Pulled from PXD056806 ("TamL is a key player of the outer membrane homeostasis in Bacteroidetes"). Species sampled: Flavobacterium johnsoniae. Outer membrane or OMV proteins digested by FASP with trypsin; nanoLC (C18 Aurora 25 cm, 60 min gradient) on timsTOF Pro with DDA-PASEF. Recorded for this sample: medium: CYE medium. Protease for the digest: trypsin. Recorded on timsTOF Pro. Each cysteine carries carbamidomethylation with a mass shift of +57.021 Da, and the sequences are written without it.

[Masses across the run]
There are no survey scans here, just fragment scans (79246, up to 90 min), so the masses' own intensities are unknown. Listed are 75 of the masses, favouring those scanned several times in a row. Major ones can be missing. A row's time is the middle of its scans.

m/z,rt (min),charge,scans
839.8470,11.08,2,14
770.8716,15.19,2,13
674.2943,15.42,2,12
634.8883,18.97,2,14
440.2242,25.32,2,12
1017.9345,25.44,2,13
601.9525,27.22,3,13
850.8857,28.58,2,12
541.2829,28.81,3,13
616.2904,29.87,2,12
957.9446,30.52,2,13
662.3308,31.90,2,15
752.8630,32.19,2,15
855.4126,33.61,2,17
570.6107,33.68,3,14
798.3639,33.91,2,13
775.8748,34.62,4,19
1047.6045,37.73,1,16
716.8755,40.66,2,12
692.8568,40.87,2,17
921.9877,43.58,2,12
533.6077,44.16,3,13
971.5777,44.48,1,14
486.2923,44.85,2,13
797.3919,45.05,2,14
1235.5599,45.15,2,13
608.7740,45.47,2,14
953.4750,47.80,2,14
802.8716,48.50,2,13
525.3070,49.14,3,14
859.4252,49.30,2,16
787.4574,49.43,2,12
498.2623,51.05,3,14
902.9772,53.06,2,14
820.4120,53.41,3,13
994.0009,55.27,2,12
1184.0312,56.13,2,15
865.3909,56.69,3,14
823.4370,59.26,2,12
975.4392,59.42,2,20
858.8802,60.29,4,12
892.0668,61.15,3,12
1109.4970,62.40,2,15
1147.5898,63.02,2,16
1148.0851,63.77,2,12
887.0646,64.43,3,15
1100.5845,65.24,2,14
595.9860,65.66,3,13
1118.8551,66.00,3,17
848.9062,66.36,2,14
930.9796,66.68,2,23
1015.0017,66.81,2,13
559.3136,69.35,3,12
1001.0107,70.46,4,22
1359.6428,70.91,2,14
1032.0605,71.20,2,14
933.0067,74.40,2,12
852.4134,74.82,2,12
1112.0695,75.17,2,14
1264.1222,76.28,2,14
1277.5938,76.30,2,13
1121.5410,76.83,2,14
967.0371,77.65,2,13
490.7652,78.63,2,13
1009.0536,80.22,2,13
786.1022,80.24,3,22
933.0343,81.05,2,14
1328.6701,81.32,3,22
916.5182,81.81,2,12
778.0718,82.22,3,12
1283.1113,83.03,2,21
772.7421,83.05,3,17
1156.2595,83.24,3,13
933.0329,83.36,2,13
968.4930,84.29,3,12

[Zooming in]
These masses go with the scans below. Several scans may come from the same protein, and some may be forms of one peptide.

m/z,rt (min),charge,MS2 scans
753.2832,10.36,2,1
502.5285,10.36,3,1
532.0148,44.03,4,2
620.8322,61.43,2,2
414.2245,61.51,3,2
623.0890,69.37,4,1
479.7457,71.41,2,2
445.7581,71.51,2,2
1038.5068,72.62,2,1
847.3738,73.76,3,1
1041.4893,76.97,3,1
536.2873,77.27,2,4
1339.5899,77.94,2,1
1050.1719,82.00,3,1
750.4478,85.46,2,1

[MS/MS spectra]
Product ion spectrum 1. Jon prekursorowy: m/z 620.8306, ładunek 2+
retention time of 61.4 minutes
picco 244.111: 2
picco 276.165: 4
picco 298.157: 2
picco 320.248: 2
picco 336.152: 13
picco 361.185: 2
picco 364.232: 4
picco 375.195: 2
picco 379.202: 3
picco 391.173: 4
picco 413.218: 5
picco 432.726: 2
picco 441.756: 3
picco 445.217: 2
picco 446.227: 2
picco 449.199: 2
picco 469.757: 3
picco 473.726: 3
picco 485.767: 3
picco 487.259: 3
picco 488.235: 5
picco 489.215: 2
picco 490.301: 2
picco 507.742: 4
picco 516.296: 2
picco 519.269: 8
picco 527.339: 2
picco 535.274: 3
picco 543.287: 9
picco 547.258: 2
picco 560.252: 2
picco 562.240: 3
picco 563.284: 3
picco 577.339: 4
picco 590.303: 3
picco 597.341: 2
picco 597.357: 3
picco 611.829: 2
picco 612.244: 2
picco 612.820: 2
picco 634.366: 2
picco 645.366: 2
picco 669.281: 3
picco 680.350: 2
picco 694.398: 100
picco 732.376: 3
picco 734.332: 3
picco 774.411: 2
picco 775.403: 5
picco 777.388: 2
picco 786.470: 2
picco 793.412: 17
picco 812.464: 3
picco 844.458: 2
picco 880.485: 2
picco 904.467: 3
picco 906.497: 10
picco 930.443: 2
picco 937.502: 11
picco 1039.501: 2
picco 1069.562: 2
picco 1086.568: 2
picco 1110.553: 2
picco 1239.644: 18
Ion assignments: 276.165 -> y(2) +TR; 413.218 -> y(3) +H; 597.341 -> y(5) +AI; 694.398 -> y(6) +P; 880.485 -> y(7) +W; 937.502 -> y(8) +G; 361.185 -> b(4); 547.258 -> b(5) +W; 519.269 -> a(5); 611.829 -> precursor-H2O++; 391.173 -> int(FGW)
Best hit: GVFGWPAIHTR
How sure: 99%
Likely interfering peptide: TAYIDTSVLMK, charge 2, m/z 621.33; its peaks: 336.152 -> b(3); 490.301 -> y(4); 577.339 -> y(5); 793.412 -> y(7); 906.497 -> y(8); 1069.562 -> y(9)

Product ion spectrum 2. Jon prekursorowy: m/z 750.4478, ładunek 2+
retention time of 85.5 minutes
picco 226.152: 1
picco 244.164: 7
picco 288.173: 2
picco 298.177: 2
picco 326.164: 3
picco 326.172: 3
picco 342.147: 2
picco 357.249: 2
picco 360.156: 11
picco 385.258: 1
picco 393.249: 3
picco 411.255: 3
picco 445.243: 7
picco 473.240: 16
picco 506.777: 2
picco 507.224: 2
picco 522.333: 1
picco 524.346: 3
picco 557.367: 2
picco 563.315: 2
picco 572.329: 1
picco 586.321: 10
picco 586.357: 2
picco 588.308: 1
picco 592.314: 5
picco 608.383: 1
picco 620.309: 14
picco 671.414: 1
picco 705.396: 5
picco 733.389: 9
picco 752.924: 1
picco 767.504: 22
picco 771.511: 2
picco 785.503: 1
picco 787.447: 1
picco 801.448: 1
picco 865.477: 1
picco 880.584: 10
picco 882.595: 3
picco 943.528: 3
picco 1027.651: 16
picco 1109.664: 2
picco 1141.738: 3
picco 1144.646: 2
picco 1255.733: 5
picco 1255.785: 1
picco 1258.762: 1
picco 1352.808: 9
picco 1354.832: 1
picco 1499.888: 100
Ion assignments: 244.164 -> y(2) +PK; 357.249 -> y(3) +L; 557.367 -> y(5) +SL; 767.504 -> y(7) +PI; 880.584 -> y(8) +L; 1027.651 -> y(9) +F; 1255.785 -> y(11) +DI; 1352.808 -> y(12) +P; 360.156 -> b(3) +FPD; 473.240 -> b(4) +I; 620.309 -> b(5) +F; 733.389 -> b(6) +L; 943.528 -> b(8) +PI; 342.147 -> b(3)-H2O; 445.243 -> a(4); 592.314 -> a(5); 705.396 -> a(6); 1499.888 -> precursor; 298.177 -> int(PIS); 326.172 -> int(PDI); 524.346 -> int(PISLL); 586.321 -> int(PDIFL)
Best hit: FPDIFLPISLLPK
How sure: 99%

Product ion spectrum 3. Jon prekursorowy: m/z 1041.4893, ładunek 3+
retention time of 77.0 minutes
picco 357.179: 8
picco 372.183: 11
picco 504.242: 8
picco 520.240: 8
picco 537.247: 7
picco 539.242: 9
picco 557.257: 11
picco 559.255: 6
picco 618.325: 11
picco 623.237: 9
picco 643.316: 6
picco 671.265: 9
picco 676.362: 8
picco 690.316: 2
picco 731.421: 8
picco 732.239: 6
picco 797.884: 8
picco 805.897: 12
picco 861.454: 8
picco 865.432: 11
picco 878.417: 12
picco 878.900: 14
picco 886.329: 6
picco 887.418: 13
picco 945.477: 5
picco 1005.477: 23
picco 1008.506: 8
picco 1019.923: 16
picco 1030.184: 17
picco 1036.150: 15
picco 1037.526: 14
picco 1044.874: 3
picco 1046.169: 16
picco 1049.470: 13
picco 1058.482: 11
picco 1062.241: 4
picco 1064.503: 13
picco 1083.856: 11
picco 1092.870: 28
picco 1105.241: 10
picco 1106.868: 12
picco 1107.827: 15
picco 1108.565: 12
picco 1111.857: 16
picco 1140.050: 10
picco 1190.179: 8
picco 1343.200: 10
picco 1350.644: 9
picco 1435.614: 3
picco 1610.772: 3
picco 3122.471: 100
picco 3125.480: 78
Ion assignments: 504.242 -> y(4); 861.454 -> y(7) +MIL; 1140.050 -> y(19)++; 357.179 -> b(3) +EQV; 557.257 -> b(5) +EA; 1610.772 -> b(15); 805.897 -> b(15)++; 887.418 -> b(16)++ +Y; 372.183 -> y(3)-H2O; 539.242 -> b(5)-H2O; 671.265 -> b(6)-NH3; 690.316 -> b(13)-NH3++; 878.417 -> b(16)-H2O++; 878.900 -> b(16)-NH3++; 1049.470 -> b(19)-NH3++; 3122.471 -> precursor
Best hit: EQVEAMGVHVGCVITYPDEFMILNENK
How sure: 90%

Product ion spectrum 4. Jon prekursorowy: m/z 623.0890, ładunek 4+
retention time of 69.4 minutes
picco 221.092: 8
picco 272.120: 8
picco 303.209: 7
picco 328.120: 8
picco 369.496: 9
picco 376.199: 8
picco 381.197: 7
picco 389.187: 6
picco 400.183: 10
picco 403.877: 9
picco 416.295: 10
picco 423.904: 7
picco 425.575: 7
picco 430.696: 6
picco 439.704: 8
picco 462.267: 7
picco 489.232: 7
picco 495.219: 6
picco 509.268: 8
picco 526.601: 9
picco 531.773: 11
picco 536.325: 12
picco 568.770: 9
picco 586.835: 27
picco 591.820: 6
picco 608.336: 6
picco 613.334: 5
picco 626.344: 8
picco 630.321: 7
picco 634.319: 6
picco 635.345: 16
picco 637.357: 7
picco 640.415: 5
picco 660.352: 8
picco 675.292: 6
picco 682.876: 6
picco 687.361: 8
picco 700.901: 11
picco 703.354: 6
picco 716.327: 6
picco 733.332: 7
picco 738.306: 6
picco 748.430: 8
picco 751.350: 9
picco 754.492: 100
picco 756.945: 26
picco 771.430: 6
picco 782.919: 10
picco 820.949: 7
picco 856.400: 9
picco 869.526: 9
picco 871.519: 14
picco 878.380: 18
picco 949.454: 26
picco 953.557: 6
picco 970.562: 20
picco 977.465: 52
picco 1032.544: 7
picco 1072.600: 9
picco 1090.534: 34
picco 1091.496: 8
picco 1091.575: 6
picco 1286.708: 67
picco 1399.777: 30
Ion assignments: 303.209 -> y(2) +KR; 416.295 -> y(3) +L; 754.492 -> y(6) +PQL; 869.526 -> y(7) +D; 970.562 -> y(8) +T; 586.835 -> y(10)++ +TT; 1286.708 -> y(11) +N; 1399.777 -> y(12) +I; 756.945 -> y(13)++ +L; 634.319 -> b(6); 878.380 -> b(8) +DE; 439.704 -> b(8)++; 977.465 -> b(9) +V; 489.232 -> b(9)++; 1090.534 -> b(10) +L; 640.415 -> y(5)-NH3; 953.557 -> y(8)-NH3; 635.345 -> y(11)-NH3++; 748.430 -> y(13)-NH3++; 389.187 -> b(3)-H2O; 430.696 -> b(8)-H2O++
Best hit: YKDGGIDEVLINTTTDPQLLKR
How sure: 99%

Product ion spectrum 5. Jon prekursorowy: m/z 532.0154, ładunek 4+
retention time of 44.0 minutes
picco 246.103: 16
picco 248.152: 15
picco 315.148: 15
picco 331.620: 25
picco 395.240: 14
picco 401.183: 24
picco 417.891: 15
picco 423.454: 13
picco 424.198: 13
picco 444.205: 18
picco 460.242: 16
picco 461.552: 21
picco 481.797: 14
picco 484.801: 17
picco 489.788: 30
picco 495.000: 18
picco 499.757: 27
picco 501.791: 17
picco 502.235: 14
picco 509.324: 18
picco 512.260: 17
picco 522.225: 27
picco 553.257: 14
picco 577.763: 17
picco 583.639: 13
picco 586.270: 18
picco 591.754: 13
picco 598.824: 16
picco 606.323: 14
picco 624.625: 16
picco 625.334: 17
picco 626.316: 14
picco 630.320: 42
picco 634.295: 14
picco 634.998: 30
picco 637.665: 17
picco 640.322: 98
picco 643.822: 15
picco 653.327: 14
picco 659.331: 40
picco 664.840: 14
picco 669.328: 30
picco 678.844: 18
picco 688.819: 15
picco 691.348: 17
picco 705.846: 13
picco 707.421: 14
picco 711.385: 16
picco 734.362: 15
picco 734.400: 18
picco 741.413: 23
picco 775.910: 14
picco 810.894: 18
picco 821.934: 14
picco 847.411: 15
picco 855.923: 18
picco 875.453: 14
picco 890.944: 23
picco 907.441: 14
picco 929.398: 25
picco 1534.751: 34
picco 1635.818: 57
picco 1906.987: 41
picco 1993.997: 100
Ion assignments: 444.205 -> y(3) +CHK; 640.322 -> y(5) +PV; 929.398 -> y(7) +EC; 522.225 -> y(8)++ +N; 586.270 -> y(9)++ +K; 1534.751 -> y(12) +HIL; 512.260 -> y(12)+++; 1635.818 -> y(13) +T; 583.639 -> y(14)+++ +L; 1906.987 -> y(16) +SA; 1993.997 -> y(17) +S; 598.824 -> b(11)++; 577.763 -> y(9)-NH3++; 634.295 -> y(10)-NH3++; 734.362 -> b(13)-H2O++
Best hit: MSSALTHILKNECPVCHK
How sure: 99%

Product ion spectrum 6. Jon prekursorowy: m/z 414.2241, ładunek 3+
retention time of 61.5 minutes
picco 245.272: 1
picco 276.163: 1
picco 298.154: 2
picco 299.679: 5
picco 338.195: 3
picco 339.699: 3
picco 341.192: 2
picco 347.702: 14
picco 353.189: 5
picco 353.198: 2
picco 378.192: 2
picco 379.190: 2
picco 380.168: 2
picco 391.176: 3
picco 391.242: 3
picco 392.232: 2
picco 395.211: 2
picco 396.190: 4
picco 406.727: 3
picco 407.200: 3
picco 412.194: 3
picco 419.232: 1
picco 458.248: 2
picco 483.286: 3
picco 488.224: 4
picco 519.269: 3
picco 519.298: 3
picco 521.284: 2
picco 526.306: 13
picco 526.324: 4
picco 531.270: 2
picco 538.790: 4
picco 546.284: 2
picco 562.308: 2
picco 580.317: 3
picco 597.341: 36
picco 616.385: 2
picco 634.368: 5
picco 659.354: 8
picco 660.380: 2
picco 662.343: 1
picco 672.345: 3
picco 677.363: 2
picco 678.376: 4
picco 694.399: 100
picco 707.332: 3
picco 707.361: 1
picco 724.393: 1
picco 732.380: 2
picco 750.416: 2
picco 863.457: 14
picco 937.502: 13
Same neutral mass as scan 1, at another charge and at about the same time. The peaks in common include scan 1's y(2), y(5), y(6) and y(8).
Ion assignments: 276.163 -> y(2) +TR; 526.306 -> y(4) +IH; 597.341 -> y(5) +A; 694.399 -> y(6) +P; 347.702 -> y(6)++; 937.502 -> y(8) +GW; 395.211 -> y(3)-H2O; 396.190 -> y(3)-NH3; 580.317 -> y(5)-NH3; 677.363 -> y(6)-NH3; 863.457 -> y(7)-NH3; 391.176 -> int(FGW); 412.194 -> int(GWPA); 488.224 -> int(FGWP)
Best hit: GVFGWPAIHTR
How sure: 99%

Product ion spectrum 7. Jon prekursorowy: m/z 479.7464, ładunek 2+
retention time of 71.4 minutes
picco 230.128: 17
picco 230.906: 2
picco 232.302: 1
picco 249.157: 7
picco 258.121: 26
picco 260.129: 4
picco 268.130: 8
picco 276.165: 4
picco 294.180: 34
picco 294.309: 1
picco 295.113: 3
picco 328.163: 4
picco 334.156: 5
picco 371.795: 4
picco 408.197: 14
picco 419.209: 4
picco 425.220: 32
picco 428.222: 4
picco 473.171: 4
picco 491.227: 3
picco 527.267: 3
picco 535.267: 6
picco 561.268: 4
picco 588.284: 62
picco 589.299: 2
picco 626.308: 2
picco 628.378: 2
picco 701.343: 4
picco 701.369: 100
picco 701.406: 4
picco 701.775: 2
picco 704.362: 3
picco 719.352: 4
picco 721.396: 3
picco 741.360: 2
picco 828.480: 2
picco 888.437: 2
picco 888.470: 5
Ion assignments: 294.180 -> y(2) +FK; 425.220 -> y(3) +M; 588.284 -> y(4) +Y; 701.369 -> y(5) +I; 258.121 -> b(2) +AW; 408.197 -> y(3)-NH3; 230.128 -> a(2)
Best hit: AWIYMFK
How sure: 95%

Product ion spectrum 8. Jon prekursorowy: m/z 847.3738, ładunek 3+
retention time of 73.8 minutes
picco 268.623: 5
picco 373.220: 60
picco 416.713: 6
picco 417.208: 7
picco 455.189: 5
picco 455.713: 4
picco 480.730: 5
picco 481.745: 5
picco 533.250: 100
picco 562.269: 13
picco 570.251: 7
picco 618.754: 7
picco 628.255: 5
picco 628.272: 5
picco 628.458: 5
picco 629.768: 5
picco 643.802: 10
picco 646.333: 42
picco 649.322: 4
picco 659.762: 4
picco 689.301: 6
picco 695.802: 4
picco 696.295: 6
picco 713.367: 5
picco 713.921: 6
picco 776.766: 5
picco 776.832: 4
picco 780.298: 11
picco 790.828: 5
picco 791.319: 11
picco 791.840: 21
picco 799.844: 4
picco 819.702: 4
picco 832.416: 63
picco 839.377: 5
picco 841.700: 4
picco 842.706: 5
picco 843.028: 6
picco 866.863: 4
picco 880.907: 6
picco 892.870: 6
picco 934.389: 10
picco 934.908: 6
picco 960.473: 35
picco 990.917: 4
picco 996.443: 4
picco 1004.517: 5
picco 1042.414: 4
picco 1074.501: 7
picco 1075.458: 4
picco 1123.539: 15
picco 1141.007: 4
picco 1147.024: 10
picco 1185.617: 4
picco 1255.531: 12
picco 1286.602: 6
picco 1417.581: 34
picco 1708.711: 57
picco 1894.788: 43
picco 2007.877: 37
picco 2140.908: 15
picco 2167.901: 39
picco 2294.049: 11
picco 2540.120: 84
Ion assignments: 373.220 -> y(3) +PTR; 533.250 -> y(4) +C; 646.333 -> y(5) +L; 832.416 -> y(6) +W; 416.713 -> y(6)++; 960.473 -> y(7) +Q; 1123.539 -> y(8) +Y; 562.269 -> y(8)++; 1286.602 -> y(9) +Y; 643.802 -> y(9)++; 880.907 -> y(13)++; 1147.024 -> y(17)++; 570.251 -> b(9)++; 1417.581 -> b(11) +DY; 790.828 -> b(12)++ +Y; 1708.711 -> b(13) +Q; 1894.788 -> b(14) +W; 2007.877 -> b(15) +L; 2167.901 -> b(16) +C; 618.754 -> b(10)-H2O++; 1075.458 -> b(16)-H2O++; 841.700 -> precursor-NH3+++; 2540.120 -> precursor
Best hit: SCFDNRPYVDYYQWLCPTR
How sure: 99%

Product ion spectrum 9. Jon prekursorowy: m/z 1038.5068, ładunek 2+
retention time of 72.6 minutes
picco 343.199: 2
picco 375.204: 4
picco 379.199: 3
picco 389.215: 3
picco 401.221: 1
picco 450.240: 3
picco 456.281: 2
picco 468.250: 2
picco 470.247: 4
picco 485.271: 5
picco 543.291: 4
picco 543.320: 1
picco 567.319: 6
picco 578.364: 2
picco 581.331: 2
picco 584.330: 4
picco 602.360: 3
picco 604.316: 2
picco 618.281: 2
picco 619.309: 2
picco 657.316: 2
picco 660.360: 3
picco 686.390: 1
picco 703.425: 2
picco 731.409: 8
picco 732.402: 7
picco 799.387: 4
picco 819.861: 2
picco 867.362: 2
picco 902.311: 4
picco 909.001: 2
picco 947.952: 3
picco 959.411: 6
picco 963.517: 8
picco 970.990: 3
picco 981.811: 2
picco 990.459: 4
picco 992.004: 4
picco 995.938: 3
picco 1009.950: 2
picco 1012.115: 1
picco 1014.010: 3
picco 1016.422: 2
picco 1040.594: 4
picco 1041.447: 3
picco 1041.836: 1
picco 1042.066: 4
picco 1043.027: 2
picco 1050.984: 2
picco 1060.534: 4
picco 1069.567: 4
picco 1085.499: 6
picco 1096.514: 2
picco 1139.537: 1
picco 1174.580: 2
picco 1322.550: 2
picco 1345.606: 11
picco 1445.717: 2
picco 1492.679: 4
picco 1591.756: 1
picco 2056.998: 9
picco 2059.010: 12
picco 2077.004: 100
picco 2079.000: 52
Ion assignments: 657.316 -> y(5); 1085.499 -> y(9); 1345.606 -> y(11) +PY; 1492.679 -> y(12) +F; 1591.756 -> y(13) +V; 343.199 -> b(3) +QLT; 485.271 -> b(5) +AA; 731.409 -> b(7) +VF; 468.250 -> b(5)-NH3; 567.319 -> b(6)-NH3
Best hit: QLTAAVFPYPEMADHMVR
How sure: 90%

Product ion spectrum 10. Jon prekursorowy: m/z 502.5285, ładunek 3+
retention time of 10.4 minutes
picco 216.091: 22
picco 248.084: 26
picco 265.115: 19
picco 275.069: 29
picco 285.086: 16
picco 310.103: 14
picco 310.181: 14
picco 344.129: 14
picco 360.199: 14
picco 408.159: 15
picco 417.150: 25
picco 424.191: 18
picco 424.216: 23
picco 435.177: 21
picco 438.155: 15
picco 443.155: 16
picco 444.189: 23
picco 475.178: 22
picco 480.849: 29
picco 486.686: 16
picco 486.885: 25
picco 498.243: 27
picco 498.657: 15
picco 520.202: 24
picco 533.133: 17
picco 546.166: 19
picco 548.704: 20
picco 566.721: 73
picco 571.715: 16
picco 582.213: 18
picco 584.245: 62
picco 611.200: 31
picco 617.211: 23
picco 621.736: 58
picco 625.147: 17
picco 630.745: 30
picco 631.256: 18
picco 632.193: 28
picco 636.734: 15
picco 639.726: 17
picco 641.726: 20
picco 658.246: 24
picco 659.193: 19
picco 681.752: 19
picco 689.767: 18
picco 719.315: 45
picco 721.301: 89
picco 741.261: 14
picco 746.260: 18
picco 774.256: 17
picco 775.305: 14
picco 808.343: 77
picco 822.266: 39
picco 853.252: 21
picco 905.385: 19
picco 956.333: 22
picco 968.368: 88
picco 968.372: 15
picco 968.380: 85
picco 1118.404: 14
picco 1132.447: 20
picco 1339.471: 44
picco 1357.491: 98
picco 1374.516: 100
Ion assignments: 310.181 -> y(2) +YK; 424.216 -> y(3) +N; 584.245 -> y(4) +C; 721.301 -> y(5) +H; 808.343 -> y(6) +S; 968.372 -> y(7) +C; 630.745 -> y(9)++ +EY; 1374.516 -> y(10) +N; 621.736 -> y(9)-H2O++; 1357.491 -> y(10)-NH3
Best hit: MNEYCSHCNYK
How sure: 99%

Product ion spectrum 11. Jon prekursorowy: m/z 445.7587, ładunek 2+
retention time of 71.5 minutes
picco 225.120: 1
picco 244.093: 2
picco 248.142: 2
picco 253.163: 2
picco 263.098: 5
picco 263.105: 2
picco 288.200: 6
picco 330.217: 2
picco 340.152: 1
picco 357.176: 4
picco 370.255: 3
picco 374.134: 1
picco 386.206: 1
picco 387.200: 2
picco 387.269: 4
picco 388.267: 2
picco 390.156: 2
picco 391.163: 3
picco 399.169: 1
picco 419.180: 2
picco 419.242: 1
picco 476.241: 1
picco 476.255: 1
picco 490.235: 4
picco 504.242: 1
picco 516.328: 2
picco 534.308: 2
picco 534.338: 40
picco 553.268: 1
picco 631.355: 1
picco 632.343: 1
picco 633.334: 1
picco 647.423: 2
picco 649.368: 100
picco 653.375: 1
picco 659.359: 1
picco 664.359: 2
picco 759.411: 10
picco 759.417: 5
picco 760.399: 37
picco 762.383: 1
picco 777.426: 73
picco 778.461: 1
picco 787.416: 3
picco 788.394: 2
Ion assignments: 288.200 -> y(2) +LR; 387.269 -> y(3) +V; 534.338 -> y(4) +F; 647.423 -> y(5) +I; 244.093 -> b(2) +NE; 357.176 -> b(3) +I; 504.242 -> b(4) +F; 516.328 -> y(4)-H2O; 340.152 -> b(3)-NH3
Best hit: NEIFVLR
How sure: 90%

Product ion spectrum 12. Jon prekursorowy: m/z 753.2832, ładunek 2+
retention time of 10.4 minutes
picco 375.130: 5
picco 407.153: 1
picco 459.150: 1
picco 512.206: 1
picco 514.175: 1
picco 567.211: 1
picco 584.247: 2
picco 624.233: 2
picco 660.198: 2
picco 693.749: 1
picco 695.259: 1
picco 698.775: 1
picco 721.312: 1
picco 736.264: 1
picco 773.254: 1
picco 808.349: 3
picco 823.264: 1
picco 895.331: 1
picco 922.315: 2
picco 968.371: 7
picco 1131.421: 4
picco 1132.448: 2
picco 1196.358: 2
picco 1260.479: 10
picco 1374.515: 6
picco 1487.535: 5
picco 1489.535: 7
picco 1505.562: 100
The same neutral mass as scan 10, at another charge and at about the same time. The peaks in common include that scan's y(4), y(5), y(6), y(7) and y(10).
Ion assignments: 584.247 -> y(4); 721.312 -> y(5) +H; 808.349 -> y(6) +S; 968.371 -> y(7) +C; 1131.421 -> y(8) +Y; 1260.479 -> y(9) +E; 1374.515 -> y(10) +N; 375.130 -> b(3) +MNE; 922.315 -> b(7); 1505.562 -> precursor; 407.153 -> int(NEY)
Best hit: MNEYCSHCNYK
How sure: 99%

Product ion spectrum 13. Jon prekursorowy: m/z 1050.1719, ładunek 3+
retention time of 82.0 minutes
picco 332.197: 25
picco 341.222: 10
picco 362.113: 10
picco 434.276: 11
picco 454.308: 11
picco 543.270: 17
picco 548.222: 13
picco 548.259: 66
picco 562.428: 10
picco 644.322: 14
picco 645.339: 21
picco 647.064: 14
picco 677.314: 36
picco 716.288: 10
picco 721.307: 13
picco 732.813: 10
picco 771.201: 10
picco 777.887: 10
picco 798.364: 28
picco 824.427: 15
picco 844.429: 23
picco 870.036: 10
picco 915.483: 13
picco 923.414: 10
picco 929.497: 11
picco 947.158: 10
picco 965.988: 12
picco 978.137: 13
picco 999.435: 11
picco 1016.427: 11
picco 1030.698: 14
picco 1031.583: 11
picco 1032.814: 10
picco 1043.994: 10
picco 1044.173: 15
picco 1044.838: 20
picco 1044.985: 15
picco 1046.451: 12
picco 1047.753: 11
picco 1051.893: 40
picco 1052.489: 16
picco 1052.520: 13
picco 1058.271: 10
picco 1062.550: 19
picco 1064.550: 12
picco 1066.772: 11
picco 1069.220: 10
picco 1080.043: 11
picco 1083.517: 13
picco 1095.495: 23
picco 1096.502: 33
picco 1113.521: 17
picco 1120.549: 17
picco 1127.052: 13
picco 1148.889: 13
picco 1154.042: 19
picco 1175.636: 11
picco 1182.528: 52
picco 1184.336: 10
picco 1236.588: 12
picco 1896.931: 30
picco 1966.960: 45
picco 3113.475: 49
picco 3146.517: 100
Ion assignments: 332.197 -> y(3) +GQK; 548.259 -> y(5) +SE; 677.314 -> y(6) +E; 1095.495 -> y(10); 1182.528 -> y(11) +S; 1043.994 -> y(19)++; 543.270 -> b(5); 644.322 -> b(6) +T; 844.429 -> b(8) +SI; 915.483 -> b(9) +A; 1062.550 -> b(10) +F; 1175.636 -> b(11) +L; 1966.960 -> b(18); 732.813 -> y(14)-NH3++; 1044.173 -> precursor-H2O+++; 341.222 -> int(ILN)
Best hit: SILNDTSIAFLESYLNNASPTGYESEGQK
How sure: 90%

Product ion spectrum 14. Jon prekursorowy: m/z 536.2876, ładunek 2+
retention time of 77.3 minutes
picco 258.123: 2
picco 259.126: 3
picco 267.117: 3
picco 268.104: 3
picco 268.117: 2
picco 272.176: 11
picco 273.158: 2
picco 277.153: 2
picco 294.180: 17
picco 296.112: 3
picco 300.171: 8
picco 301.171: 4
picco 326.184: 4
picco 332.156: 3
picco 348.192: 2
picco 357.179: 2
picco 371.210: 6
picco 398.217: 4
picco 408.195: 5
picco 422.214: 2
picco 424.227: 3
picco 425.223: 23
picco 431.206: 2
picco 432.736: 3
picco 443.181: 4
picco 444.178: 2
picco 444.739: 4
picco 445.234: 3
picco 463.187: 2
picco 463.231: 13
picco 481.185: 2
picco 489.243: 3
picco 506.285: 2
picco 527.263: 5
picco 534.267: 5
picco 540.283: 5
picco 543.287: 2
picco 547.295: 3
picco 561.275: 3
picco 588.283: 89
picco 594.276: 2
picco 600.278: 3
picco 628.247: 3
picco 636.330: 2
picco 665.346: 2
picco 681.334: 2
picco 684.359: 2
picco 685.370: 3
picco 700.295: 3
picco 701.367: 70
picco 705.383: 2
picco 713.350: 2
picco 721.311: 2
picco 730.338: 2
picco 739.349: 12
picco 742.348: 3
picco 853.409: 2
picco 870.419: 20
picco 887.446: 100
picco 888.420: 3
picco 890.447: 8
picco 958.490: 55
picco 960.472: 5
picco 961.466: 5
Relative to scan 7, this peptide measures about 113.08 Da heavier. Recurring here: scan 7's y(2), y(3), y(4) and y(5). Shifted by that mass: that scan's b(2) to 371.210 (b(3) here).
Ion assignments: 294.180 -> y(2) +FK; 425.223 -> y(3) +M; 588.283 -> y(4) +Y; 701.367 -> y(5) +I; 887.446 -> y(6) +W; 958.490 -> y(7) +A; 371.210 -> b(3) +LAW; 277.153 -> y(2)-NH3; 408.195 -> y(3)-NH3; 870.419 -> y(6)-NH3; 258.123 -> int(AW); 272.176 -> int(WI-CO); 300.171 -> int(WI); 463.231 -> int(WIY); 534.267 -> int(AWIY); 594.276 -> int(WIYM)
Best hit: LAWIYMFK
How sure: 99%

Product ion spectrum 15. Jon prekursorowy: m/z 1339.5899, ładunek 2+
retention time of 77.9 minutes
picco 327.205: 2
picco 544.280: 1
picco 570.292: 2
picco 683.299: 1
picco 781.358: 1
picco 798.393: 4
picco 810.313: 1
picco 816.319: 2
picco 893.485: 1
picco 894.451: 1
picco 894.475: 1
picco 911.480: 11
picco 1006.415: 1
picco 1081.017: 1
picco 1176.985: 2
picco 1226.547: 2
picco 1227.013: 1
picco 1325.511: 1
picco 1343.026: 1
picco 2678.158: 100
Ion assignments: 810.313 -> y(6); 327.205 -> b(3) +NLV; 570.292 -> b(5) +QD; 798.393 -> b(7) +VE; 911.480 -> b(8) +L; 781.358 -> b(7)-NH3; 893.485 -> b(8)-H2O; 894.451 -> b(8)-NH3; 2678.158 -> precursor
Best hit: NLVQDVELPQFDFCYCDECVK
How sure: 90%

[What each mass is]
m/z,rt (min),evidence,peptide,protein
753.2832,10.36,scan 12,MNEYCSHCNYK,DUF983 domain-containing protein (A0A1M6RKD0)
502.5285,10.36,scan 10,MNEYCSHCNYK,DUF983 domain-containing protein (A0A1M6RKD0)
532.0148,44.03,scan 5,MSSALTHILKNECPVCHK,DUF983 domain-containing protein (A0A1M6RKD0)
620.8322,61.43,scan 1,GVFGWPAIHTR,Putative aminopeptidase FrvX (A0A1M5VX48)
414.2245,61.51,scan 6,GVFGWPAIHTR,Putative aminopeptidase FrvX (A0A1M5VX48)
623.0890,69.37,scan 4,YKDGGIDEVLINTTTDPQLLKR,Hypothetical lipoprotein (A5FIA1)
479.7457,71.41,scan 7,AWIYMFK,DUF983 domain-containing protein (A0A1M6RKD0)
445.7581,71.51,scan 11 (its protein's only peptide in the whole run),NEIFVLR,Uncharacterized protein (A0A1J7BNW4) (rests on one peptide)
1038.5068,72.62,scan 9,QLTAAVFPYPEMADHMVR,Hypothetical lipoprotein (A5FIA1)
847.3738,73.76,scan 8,SCFDNRPYVDYYQWLCPTR,Hypothetical lipoprotein (A5FIA1)
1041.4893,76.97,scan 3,EQVEAMGVHVGCVITYPDEFMILNENK,Putative aminopeptidase FrvX (A0A1M5VX48)
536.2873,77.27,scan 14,LAWIYMFK,DUF983 domain-containing protein (A0A1M6RKD0)
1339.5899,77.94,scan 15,NLVQDVELPQFDFCYCDECVK,Hypothetical lipoprotein (A5FIA1)
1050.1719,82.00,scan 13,SILNDTSIAFLESYLNNASPTGYESEGQK,Putative aminopeptidase FrvX (A0A1M5VX48)
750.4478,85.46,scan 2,FPDIFLPISLLPK,Hypothetical lipoprotein (A5FIA1)

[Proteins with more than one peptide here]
- Scans 1, 3, 6 and 13: 3 peptides of Putative aminopeptidase FrvX (SAMN05444388_1213, A0A1M5VX48). These scans cover residues 5-33, 117-127 and 150-176 of its 362 residues.
- Scans 2, 4, 8, 9 and 15: 5 peptides of Hypothetical lipoprotein (Fjoh_2036, A5FIA1). These scans cover residues 52-73, 115-133, 163-175, 177-197 and 244-261 of its 360 residues.
- Scans 5, 7, 10, 12 and 14: 4 peptides of DUF983 domain-containing protein (SAMN05444388_101178, A0A1M6RKD0). These scans cover residues 1-18, 36-46 and 109-116 of its 120 residues.